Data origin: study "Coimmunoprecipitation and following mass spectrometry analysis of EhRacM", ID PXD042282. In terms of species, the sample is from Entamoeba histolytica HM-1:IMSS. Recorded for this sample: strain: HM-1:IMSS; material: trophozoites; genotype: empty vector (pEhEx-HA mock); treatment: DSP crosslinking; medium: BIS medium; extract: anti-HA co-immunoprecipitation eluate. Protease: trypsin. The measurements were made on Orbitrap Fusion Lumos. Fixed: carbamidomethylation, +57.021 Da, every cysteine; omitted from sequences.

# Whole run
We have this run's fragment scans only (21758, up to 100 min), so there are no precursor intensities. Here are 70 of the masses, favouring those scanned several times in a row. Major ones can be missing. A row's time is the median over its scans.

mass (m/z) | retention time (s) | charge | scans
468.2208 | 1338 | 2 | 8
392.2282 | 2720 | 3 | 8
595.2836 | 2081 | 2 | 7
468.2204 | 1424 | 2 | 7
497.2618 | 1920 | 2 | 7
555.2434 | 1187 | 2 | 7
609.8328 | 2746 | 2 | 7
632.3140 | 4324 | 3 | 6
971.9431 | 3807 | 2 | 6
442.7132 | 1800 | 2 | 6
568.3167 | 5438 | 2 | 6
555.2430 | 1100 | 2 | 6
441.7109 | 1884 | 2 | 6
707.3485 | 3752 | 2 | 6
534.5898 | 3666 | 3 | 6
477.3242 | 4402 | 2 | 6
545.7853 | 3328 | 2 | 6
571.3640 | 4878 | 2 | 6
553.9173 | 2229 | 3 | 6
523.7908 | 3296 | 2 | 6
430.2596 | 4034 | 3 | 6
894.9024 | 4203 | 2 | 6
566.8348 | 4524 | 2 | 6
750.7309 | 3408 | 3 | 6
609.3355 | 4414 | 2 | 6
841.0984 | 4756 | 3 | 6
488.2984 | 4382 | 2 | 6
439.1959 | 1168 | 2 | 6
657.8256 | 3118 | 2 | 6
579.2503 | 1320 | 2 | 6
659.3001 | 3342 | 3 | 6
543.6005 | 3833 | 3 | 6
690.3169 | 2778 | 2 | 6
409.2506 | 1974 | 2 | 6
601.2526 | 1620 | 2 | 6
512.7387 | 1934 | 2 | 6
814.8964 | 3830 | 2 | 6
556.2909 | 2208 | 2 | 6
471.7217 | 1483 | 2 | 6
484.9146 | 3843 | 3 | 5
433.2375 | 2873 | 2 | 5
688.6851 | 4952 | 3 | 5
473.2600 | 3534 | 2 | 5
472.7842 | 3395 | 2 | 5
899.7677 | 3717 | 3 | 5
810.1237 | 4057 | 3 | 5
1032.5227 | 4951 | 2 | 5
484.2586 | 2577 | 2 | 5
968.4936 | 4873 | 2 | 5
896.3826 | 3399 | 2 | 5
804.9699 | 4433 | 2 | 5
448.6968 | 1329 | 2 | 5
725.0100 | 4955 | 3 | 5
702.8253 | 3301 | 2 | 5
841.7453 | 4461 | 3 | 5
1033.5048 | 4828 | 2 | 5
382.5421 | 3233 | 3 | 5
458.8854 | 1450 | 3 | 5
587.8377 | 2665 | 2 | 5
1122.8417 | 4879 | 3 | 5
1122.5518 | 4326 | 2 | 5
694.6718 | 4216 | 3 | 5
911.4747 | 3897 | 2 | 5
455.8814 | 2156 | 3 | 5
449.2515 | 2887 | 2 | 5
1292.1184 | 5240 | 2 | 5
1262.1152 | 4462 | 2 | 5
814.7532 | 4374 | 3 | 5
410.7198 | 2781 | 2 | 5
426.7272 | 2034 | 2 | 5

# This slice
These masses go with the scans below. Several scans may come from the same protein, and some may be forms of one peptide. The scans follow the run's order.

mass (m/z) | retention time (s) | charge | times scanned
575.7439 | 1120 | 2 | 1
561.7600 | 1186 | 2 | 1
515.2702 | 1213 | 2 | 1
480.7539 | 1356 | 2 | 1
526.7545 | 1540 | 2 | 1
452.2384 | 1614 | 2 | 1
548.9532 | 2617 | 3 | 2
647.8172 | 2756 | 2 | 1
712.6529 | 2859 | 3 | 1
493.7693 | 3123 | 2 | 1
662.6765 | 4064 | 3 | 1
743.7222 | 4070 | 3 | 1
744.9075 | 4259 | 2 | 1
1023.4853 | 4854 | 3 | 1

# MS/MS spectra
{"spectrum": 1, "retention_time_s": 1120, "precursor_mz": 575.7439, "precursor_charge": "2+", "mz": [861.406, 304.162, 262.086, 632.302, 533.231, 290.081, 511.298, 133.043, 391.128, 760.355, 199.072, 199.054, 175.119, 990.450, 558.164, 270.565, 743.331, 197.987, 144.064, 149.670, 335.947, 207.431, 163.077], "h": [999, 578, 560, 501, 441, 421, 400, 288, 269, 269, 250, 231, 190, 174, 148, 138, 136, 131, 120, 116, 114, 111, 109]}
Explained peaks: y1 +R at 175.119; y2 +E at 304.162; y4 +ND at 533.231; y5 +V at 632.302; y6 +Q at 760.355; y7 +T at 861.406; y8 +E at 990.450; b2 +CE at 290.081; b3 +T at 391.128; y6-NH3 at 743.331; a1 at 133.043; a2 at 262.086
Peptide: CETQVNDER
P(correct): 0.99
Close rivals: nothing close
Source protein: Calponin-homology (CH) domain-containing protein (EHI_011660, B1N2H9)

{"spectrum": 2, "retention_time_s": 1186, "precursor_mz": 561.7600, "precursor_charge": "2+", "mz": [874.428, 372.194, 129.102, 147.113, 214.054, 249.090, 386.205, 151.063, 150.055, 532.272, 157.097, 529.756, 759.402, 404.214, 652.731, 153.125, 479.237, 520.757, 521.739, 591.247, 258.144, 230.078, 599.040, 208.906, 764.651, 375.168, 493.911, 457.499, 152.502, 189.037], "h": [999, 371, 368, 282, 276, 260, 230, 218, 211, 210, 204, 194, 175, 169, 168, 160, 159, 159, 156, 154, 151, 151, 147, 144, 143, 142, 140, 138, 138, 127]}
Explained peaks: y1 +K at 147.113; y3 +QE at 404.214; y4 +Q at 532.272; y6 +NL at 759.402; y7 +D at 874.428; b2 +TM[Oxidation] at 249.090; b5 +DNL at 591.247; y1-H2O at 129.102; y2-H2O at 258.144; y3-H2O at 386.205; precursor-CH4SO^2 at 529.756; int DN at 230.078
Peptide: TM[Oxidation]DNLQQEK
P(correct): 0.99
Close rivals: nothing close
Source protein: Calponin-homology (CH) domain-containing protein (EHI_011660, B1N2H9)

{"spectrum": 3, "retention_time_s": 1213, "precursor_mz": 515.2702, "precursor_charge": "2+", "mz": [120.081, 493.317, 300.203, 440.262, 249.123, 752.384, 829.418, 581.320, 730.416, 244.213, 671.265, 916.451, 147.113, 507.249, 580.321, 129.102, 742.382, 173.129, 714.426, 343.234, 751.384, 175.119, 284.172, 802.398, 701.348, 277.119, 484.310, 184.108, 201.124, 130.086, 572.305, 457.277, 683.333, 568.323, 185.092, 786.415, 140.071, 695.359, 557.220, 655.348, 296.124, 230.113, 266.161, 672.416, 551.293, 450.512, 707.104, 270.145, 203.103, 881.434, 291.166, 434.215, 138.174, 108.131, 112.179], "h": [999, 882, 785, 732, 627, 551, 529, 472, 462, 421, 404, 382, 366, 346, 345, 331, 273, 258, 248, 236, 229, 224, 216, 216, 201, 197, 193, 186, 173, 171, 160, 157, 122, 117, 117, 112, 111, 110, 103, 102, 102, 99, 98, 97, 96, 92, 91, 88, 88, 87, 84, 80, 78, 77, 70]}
Explained peaks: y1 +R at 175.119; y4 +PAP at 440.262; y5 +Q at 568.323; y6 +S at 655.348; y7 +S at 742.382; y8 +S at 829.418; y9 +S at 916.451; b2 +LS at 201.124; y5-NH3 at 551.293; b3-H2O at 270.145; a2 at 173.129
Peptide: LSSSSQPAPR
P(correct): 0.99
Close rivals: nothing close
Source protein: Uncharacterized protein (EHI_165160, C4M1Z7)
Likely interfering peptide: QTTEDNPVK/2 at m/z 516.25, with y1 at 147.113; b2 at 230.113; y3 at 343.234; y4 at 457.277; y5 at 572.305; y6 at 701.348; y7 at 802.398

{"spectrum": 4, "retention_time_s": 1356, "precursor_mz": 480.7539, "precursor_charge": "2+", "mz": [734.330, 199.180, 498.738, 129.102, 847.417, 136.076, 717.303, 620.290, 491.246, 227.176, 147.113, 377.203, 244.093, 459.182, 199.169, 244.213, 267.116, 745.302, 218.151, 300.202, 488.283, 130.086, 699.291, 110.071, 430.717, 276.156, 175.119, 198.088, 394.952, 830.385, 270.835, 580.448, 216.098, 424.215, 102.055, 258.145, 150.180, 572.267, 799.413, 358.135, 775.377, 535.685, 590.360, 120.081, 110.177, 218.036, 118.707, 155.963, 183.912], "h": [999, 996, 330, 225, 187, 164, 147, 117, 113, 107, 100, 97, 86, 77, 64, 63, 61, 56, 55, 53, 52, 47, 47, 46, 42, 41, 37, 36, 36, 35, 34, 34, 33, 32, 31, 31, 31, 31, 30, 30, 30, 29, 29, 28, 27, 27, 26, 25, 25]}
Explained peaks: y1 +K at 147.113; y2 +E at 276.156; y3 +T at 377.203; y4 +N at 491.246; y5 +E at 620.290; y6 +N at 734.330; y7 +I at 847.417; y7^2 at 424.215; b2 +LI at 227.176; y1-H2O at 129.102; y1-NH3 at 130.086; y2-H2O at 258.145; y6-NH3 at 717.303; y7-NH3 at 830.385; a2 at 199.180; int NT-H2O at 198.088; int NT at 216.098; int NE at 244.093; int NEN at 358.135; int NENT at 459.182; imm. E at 102.055
Peptide: LINENTEK
P(correct): 0.99
Close rivals: nothing close
Source protein: Calponin-homology (CH) domain-containing protein (EHI_011660, B1N2H9)

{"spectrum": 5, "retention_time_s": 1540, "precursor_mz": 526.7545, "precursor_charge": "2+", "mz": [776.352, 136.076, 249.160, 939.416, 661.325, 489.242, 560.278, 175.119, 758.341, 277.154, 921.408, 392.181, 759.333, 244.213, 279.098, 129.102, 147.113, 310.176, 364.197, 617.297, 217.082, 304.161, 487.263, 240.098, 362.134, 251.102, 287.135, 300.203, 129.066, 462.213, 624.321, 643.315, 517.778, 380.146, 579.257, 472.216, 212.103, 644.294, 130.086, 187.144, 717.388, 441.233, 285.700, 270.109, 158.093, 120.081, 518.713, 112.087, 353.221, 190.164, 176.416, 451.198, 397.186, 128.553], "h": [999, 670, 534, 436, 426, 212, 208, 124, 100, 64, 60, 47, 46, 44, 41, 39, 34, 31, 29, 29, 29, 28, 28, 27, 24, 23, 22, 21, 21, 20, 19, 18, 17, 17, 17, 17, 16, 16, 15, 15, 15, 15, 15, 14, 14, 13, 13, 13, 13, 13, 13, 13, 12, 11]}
Explained peaks: y1 +R at 175.119; y2 +E at 304.161; y4 +GQ at 489.242; y5 +A at 560.278; y6 +T at 661.325; y7 +D at 776.352; y8 +Y at 939.416; b2 +IY at 277.154; b3 +D at 392.181; y1-NH3 at 158.093; y2-NH3 at 287.135; y4-NH3 at 472.216; y6-H2O at 643.315; y6-NH3 at 644.294; y7-H2O at 758.341; y7-NH3 at 759.333; y8-H2O at 921.408; a2 at 249.160; int AG at 129.066; int DT at 217.082; int YD-CO at 251.102; int YD at 279.098; int YDT-H2O at 362.134; int YDT at 380.146; imm. R-NH3 at 112.087; imm. Y at 136.076
Peptide: IYDTAGQER
P(correct): 0.99
Close rivals: nothing close
Source protein: Rab family GTPase (EHI_117890, C4LYX3)

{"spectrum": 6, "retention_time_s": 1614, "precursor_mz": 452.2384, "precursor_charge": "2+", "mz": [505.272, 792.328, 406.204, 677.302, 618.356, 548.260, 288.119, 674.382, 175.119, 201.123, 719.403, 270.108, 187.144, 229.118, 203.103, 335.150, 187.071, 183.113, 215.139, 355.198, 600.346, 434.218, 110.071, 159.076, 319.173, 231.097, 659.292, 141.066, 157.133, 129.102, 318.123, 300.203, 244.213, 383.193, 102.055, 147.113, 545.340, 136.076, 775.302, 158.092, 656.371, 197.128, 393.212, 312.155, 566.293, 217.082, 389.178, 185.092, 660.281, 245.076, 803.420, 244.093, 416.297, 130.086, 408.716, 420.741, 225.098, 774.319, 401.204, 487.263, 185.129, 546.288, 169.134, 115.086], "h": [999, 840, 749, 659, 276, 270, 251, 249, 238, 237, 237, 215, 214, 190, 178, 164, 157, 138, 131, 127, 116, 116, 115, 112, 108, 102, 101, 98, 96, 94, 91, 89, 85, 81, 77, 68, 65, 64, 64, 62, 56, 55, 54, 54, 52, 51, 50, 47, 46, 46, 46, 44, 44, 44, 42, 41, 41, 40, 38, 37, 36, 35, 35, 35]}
Explained peaks: none made
Peptide: not identified
Several fragments fit a peptide of similar m/z: ADTLVSGSR/2 at m/z 453.24, with y1 at 175.119; b2 at 187.071; b3 at 288.119; y3 at 319.173; b4 at 401.204; y4 at 406.204; y5 at 505.272; y6 at 618.356; y7 at 719.403

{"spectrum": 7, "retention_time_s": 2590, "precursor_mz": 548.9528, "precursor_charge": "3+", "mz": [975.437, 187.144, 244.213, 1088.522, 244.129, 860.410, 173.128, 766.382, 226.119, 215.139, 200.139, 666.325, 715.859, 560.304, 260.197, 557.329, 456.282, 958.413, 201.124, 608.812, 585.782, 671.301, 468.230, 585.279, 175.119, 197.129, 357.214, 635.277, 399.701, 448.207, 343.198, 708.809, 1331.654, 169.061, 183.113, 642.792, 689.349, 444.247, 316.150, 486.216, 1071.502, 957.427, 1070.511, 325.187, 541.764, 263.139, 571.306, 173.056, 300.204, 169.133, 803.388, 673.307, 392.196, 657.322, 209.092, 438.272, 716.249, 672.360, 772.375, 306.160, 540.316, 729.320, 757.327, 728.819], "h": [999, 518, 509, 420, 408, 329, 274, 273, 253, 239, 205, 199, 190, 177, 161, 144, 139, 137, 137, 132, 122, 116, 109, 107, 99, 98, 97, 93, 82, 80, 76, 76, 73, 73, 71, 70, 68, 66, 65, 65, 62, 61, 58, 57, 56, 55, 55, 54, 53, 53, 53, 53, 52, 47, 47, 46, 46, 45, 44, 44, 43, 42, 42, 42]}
Explained peaks: y1 +R at 175.119; y11^2 at 608.812; y14^2 +SVE at 766.382; b2 +IS at 201.124; b2-H2O at 183.113; a2 at 173.128
Peptide: ISVESVSSHGFSRPR
P(correct): 0.65
Close rivals: nothing close
Source protein: RhoGAP domain containing protein (EHI_031290, C4M4L1), if the peptide is right

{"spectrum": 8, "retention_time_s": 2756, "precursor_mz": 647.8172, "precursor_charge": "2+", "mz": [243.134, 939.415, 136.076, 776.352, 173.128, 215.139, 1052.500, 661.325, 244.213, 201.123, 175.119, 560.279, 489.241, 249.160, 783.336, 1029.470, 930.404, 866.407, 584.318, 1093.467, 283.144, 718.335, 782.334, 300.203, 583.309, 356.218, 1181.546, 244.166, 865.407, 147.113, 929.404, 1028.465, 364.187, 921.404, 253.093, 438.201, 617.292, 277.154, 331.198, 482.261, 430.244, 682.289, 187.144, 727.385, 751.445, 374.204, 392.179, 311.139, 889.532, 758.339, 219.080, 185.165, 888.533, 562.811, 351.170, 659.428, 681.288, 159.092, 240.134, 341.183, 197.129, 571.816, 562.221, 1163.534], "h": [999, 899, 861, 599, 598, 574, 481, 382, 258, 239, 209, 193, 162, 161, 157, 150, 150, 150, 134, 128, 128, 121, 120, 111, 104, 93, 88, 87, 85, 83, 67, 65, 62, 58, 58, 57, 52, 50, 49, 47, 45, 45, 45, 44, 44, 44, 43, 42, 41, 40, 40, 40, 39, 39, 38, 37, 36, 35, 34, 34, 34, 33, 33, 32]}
Against scan 5, this peptide measures about 242.13 Da heavier. The peaks in common include scan 5's y1, y4, y5, y6, y7 and y8.
Explained peaks: y1 +R at 175.119; y4 +GQE at 489.241; y5 +A at 560.279; y6 +T at 661.325; y7 +D at 776.352; y8 +Y at 939.415; y9 +I at 1052.500; y10 +E at 1181.546; b2 +LE at 243.134; b3 +I at 356.218; y7-H2O at 758.339; y8-H2O at 921.404; y10-H2O at 1163.534; a2 at 215.139; int IY-CO at 249.160; int IY at 277.154; int IYD at 392.179; imm. Y at 136.076
Peptide: LEIYDTAGQER
P(correct): 0.99
Close rivals: nothing close
Source protein: Rab family GTPase (EHI_117890, C4LYX3)
Likely interfering peptide: SLYFTNESGM[Oxidation]K/2 at m/z 646.80, with y1 at 147.113; b2 at 201.123; y3 at 351.170; b3 at 364.187; y4 at 438.201; y6 at 681.288; y7 at 782.334; y8 at 929.404

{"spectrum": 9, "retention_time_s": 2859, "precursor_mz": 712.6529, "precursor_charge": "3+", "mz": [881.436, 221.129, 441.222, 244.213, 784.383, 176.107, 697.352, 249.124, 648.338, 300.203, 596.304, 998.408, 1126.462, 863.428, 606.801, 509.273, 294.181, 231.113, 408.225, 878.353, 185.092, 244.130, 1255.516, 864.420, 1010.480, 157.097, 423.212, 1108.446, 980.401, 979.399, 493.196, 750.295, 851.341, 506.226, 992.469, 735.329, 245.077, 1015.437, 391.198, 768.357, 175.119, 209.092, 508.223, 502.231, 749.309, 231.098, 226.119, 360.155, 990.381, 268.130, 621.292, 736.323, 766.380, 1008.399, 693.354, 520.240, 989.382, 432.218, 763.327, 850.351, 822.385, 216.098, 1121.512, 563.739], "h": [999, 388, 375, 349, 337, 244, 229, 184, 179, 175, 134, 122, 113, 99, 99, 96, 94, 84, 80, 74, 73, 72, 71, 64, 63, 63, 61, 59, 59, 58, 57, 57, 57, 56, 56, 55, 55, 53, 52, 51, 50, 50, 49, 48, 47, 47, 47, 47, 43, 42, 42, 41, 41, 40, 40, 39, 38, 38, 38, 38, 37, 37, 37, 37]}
Explained peaks: y2 +FK at 294.181; y3 +N at 408.225; y4 +T at 509.273; y5 +S at 596.304; y6 +T at 697.352; y7 +S at 784.383; y8 +P at 881.436; y8^2 at 441.222; y9 +E at 1010.480; y14^2 at 822.385; b2 +FT at 249.124; b4 +ED at 493.196; b5 +K at 621.292; b6 +F at 768.357; b8 +DD at 998.408; b9 +Q at 1126.462; b9^2 at 563.739; b10 +E at 1255.516; y3-NH3 at 391.198; y7-H2O at 766.380; y8-H2O at 863.428; y8-H2O^2 at 432.218; y9-H2O at 992.469; y10-NH3 at 1121.512; b2-H2O at 231.113; b3-H2O at 360.155; b8-H2O at 980.401; a2 at 221.129; int PS-CO at 157.097; int PS at 185.092; int TN at 216.098; int TE at 231.098; int DK at 244.130; int ED at 245.077; int DKFD at 506.226; int EDKF at 520.240
Peptide: FTEDKFDDQEPSTSTNFK
P(correct): 0.99
Close rivals: nothing close
Source protein: Rab family GTPase (EHI_117890, C4LYX3)

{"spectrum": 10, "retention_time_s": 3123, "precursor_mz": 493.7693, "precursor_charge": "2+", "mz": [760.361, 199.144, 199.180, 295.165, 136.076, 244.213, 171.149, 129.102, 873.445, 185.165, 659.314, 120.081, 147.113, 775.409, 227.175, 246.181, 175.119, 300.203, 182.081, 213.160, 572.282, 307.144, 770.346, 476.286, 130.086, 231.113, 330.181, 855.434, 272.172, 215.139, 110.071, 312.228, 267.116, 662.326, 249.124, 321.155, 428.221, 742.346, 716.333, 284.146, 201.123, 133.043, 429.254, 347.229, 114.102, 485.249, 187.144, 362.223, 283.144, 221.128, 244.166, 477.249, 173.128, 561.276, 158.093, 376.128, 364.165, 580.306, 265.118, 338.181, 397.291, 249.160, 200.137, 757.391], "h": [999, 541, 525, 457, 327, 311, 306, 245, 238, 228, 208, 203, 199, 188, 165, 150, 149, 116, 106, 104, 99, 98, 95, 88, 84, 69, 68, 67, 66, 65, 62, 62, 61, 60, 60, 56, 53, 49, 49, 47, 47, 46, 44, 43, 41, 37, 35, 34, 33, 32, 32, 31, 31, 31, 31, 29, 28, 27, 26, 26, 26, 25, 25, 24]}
Explained peaks: y1 +R at 175.119; y2 +Y at 338.181; y3 +F at 485.249; y4 +S at 572.282; y5 +S at 659.314; y6 +T at 760.361; y7 +L at 873.445; b2 +IL at 227.175; y1-NH3 at 158.093; y2-NH3 at 321.155; y6-H2O at 742.346; y7-H2O at 855.434; y7-H2O^2 at 428.221; a2 at 199.180; int LT-CO at 187.144; int LT at 215.139; imm. F at 120.081; imm. Y at 136.076
Peptide: ILTSSFYR
P(correct): 0.99
Close rivals: nothing close
Source protein: Rab family GTPase (EHI_117890, C4LYX3)

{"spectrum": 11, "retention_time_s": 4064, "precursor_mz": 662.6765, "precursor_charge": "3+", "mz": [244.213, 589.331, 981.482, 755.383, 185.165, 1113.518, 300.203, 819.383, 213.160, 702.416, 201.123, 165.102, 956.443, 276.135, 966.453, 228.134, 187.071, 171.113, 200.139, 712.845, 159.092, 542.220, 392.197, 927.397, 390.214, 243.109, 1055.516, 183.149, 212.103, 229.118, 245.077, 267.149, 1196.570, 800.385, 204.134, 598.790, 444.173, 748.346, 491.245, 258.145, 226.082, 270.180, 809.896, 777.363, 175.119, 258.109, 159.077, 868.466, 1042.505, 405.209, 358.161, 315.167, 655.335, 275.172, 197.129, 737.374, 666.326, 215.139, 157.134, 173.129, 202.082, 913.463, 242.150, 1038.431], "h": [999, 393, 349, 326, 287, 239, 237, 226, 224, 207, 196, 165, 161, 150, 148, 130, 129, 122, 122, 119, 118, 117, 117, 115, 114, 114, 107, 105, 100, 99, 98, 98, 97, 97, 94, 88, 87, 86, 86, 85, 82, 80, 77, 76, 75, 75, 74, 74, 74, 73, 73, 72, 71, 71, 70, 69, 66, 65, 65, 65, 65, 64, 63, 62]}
Explained peaks: y2 +QK at 275.172; y5 +SNL at 589.331; y6 +I at 702.416; b2 +AD at 187.071; b4 +EQ at 444.173; b7 +IKD at 800.385; b8 +L at 913.463; b9 +E at 1042.505; y2-NH3 at 258.145; a2 at 159.077
Peptide: ADEQIKDLENQISNLQK
P(correct): 0.90
Close rivals: nothing close
Source protein: Calponin-homology (CH) domain-containing protein (EHI_011660, B1N2H9)

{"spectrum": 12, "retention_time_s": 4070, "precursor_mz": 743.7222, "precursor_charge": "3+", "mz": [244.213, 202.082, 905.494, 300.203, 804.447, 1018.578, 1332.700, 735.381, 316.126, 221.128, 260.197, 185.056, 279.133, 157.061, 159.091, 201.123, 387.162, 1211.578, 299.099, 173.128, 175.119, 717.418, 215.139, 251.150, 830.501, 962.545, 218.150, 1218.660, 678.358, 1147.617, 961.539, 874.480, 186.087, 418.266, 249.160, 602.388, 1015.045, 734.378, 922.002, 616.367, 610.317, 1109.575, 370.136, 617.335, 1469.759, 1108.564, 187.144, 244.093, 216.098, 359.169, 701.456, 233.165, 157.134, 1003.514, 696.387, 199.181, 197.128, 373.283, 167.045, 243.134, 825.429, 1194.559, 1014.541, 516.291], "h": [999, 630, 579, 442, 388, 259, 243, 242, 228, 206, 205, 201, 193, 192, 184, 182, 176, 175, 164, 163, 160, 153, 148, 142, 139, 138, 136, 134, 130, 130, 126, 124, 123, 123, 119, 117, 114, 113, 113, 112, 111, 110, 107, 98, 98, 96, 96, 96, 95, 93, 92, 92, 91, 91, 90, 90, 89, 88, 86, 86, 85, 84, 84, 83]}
Explained peaks: y2 +LK at 260.197; y3 +L at 373.283; y3^2 at 187.144; y5 +NE at 616.367; y6 +T at 717.418; y7 +S at 804.447; y8 +T at 905.494; y9 +L at 1018.578; y10 +E at 1147.617; y11 +A at 1218.660; y12 +N at 1332.700; y13 +H at 1469.759; y13^2 at 735.381; y16^2 +FIL at 922.002; y18^2 +NA at 1014.541; b2 +SN at 202.082; b3 +N at 316.126; b4 +A at 387.162; b11 at 1211.578; b2-NH3 at 185.056; b3-NH3 at 299.099; b4-NH3 at 370.136; b11-NH3 at 1194.559; a4 at 359.169; int NA at 186.087; int LT-H2O at 197.128; int LT at 215.139; int TN at 216.098; int EL at 243.134; int NE at 244.093; int LH at 251.150; y18^2 13C at 1015.045
Peptide: SNNAFILHNAELTSTNELLK
P(correct): 0.99
Close rivals: nothing close
Source protein: Calponin-homology (CH) domain-containing protein (EHI_011660, B1N2H9)

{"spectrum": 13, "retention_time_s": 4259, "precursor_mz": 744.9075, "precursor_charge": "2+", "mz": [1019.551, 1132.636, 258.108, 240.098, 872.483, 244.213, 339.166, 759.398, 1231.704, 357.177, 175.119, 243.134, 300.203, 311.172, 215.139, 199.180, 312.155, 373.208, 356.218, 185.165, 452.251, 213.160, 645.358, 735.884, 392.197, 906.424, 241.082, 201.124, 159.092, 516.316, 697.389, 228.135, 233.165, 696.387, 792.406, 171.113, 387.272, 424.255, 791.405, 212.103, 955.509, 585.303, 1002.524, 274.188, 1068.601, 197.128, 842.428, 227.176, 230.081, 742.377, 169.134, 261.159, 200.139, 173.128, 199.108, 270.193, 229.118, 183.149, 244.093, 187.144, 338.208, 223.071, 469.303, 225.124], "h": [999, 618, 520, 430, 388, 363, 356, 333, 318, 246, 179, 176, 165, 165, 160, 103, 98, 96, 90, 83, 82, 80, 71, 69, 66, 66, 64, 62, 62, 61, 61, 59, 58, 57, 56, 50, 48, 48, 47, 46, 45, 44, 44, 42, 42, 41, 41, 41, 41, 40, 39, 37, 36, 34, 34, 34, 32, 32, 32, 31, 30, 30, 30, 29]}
Explained peaks: y1 +R at 175.119; y2 +V at 274.188; y3 +I at 387.272; y4 +E at 516.316; y5 +E at 645.358; y6 +N at 759.398; y7 +L at 872.483; y8 +F at 1019.551; y9 +I at 1132.636; y10 +V at 1231.704; b2 +EQ at 258.108; b3 +V at 357.177; y6-NH3 at 742.377; y8-NH3 at 1002.524; b2-H2O at 240.098; b2-NH3 at 241.082; b3-H2O at 339.166; b4-H2O at 452.251; int VI-CO at 185.165; int QV-CO at 200.139; int VI at 213.160; int EI-CO at 215.139; int EI-H2O at 225.124; int QV at 228.135; int IF-CO at 233.165; int EI at 243.134; int NE at 244.093; int IF at 261.159
Peptide: EQVIFLNEEIVR
P(correct): 0.99
Close rivals: nothing close
Source protein: RWD domain-containing protein (EHI_122720, C4M5N0)

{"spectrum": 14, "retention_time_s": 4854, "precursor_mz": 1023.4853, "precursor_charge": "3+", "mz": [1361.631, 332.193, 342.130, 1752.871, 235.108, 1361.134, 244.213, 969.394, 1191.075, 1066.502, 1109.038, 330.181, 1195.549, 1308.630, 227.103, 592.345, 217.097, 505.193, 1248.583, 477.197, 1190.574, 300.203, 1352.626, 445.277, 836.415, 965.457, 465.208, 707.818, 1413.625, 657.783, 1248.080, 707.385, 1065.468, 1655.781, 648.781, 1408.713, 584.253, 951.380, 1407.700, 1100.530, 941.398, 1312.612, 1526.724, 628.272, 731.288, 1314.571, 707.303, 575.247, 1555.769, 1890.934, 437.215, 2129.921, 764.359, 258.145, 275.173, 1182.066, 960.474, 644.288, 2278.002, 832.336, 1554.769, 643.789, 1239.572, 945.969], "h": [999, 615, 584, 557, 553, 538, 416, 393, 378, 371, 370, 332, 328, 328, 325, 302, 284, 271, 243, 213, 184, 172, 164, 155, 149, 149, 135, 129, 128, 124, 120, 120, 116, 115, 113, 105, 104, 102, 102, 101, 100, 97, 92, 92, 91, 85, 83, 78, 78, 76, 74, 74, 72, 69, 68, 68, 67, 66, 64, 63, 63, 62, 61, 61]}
Explained peaks: y2 +QK at 275.173; y3 +G at 332.193; y4 +I at 445.277; y5 +F at 592.345; y7 +ED at 836.415; y8 +E at 965.457; y9 +T at 1066.502; y10 +E at 1195.549; y11 +L at 1308.630; y12 +V at 1407.700; y13 +F at 1554.769; y15 +PT at 1752.871; y19^2 at 1109.038; y20^2 +Y at 1190.574; y21^2 +D at 1248.080; y23^2 +PE at 1361.134; b2 +FS at 235.108; b12 at 1413.625; y2-NH3 at 258.145; y19-NH3^2 at 1100.530; y20-NH3^2 at 1182.066; y21-NH3^2 at 1239.572; y23-NH3^2 at 1352.626; b2-H2O at 217.097; b3-H2O at 330.181; int PE at 227.103; int PED at 342.130; int THPT at 437.215; int PETH at 465.208; int PEDY at 505.193; int PEDYPE at 731.288; y20^2 13C at 1191.075; y21^2 13C at 1248.583; y23^2 13C at 1361.631; y12 13C at 1408.713; y13 13C at 1555.769
Peptide: FSIPEDYPETHPTFVLETEEDFIGQK
P(correct): 0.99
Close rivals: nothing close
Source protein: RWD domain-containing protein (EHI_122720, C4M5N0)

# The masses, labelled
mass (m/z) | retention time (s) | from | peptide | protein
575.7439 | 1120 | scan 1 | CETQVNDER | Calponin-homology (CH) domain-containing protein (B1N2H9)
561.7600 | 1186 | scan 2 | TM[Oxidation]DNLQQEK | Calponin-homology (CH) domain-containing protein (B1N2H9)
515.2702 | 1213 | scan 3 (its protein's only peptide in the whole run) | LSSSSQPAPR | Uncharacterized protein (C4M1Z7) (rests on one peptide)
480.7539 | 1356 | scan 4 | LINENTEK | Calponin-homology (CH) domain-containing protein (B1N2H9)
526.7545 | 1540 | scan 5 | IYDTAGQER | Rab family GTPase (C4LYX3)
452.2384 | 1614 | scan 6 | not assigned | -
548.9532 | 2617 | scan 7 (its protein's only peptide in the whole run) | ISVESVSSHGFSRPR (uncertain) | RhoGAP domain containing protein (C4M4L1), if the peptide is right (rests on one peptide)
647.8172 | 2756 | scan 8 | LEIYDTAGQER | Rab family GTPase (C4LYX3)
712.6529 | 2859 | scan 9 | FTEDKFDDQEPSTSTNFK | Rab family GTPase (C4LYX3)
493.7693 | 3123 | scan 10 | ILTSSFYR | Rab family GTPase (C4LYX3)
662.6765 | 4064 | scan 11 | ADEQIKDLENQISNLQK | Calponin-homology (CH) domain-containing protein (B1N2H9)
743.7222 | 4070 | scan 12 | SNNAFILHNAELTSTNELLK | Calponin-homology (CH) domain-containing protein (B1N2H9)
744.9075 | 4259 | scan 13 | EQVIFLNEEIVR | RWD domain-containing protein (C4M5N0)
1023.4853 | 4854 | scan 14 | FSIPEDYPETHPTFVLETEEDFIGQK | RWD domain-containing protein (C4M5N0)

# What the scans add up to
- Scans 1, 2, 4, 11 and 12: 5 peptides of Calponin-homology (CH) domain-containing protein (EHI_011660, B1N2H9). These scans cover residues 404-411, 421-429, 454-462, 471-490 and 703-719 of its 811 residues.
- Scans 5, 8, 9 and 10: 4 peptides of Rab family GTPase (EHI_117890, C4LYX3). These scans cover residues 31-48, 65-75 and 78-85 of its 203 residues.
- Scans 13 and 14: 2 peptides of RWD domain-containing protein (EHI_122720, C4M5N0). These scans cover residues 48-73 and 109-120 of its 222 residues.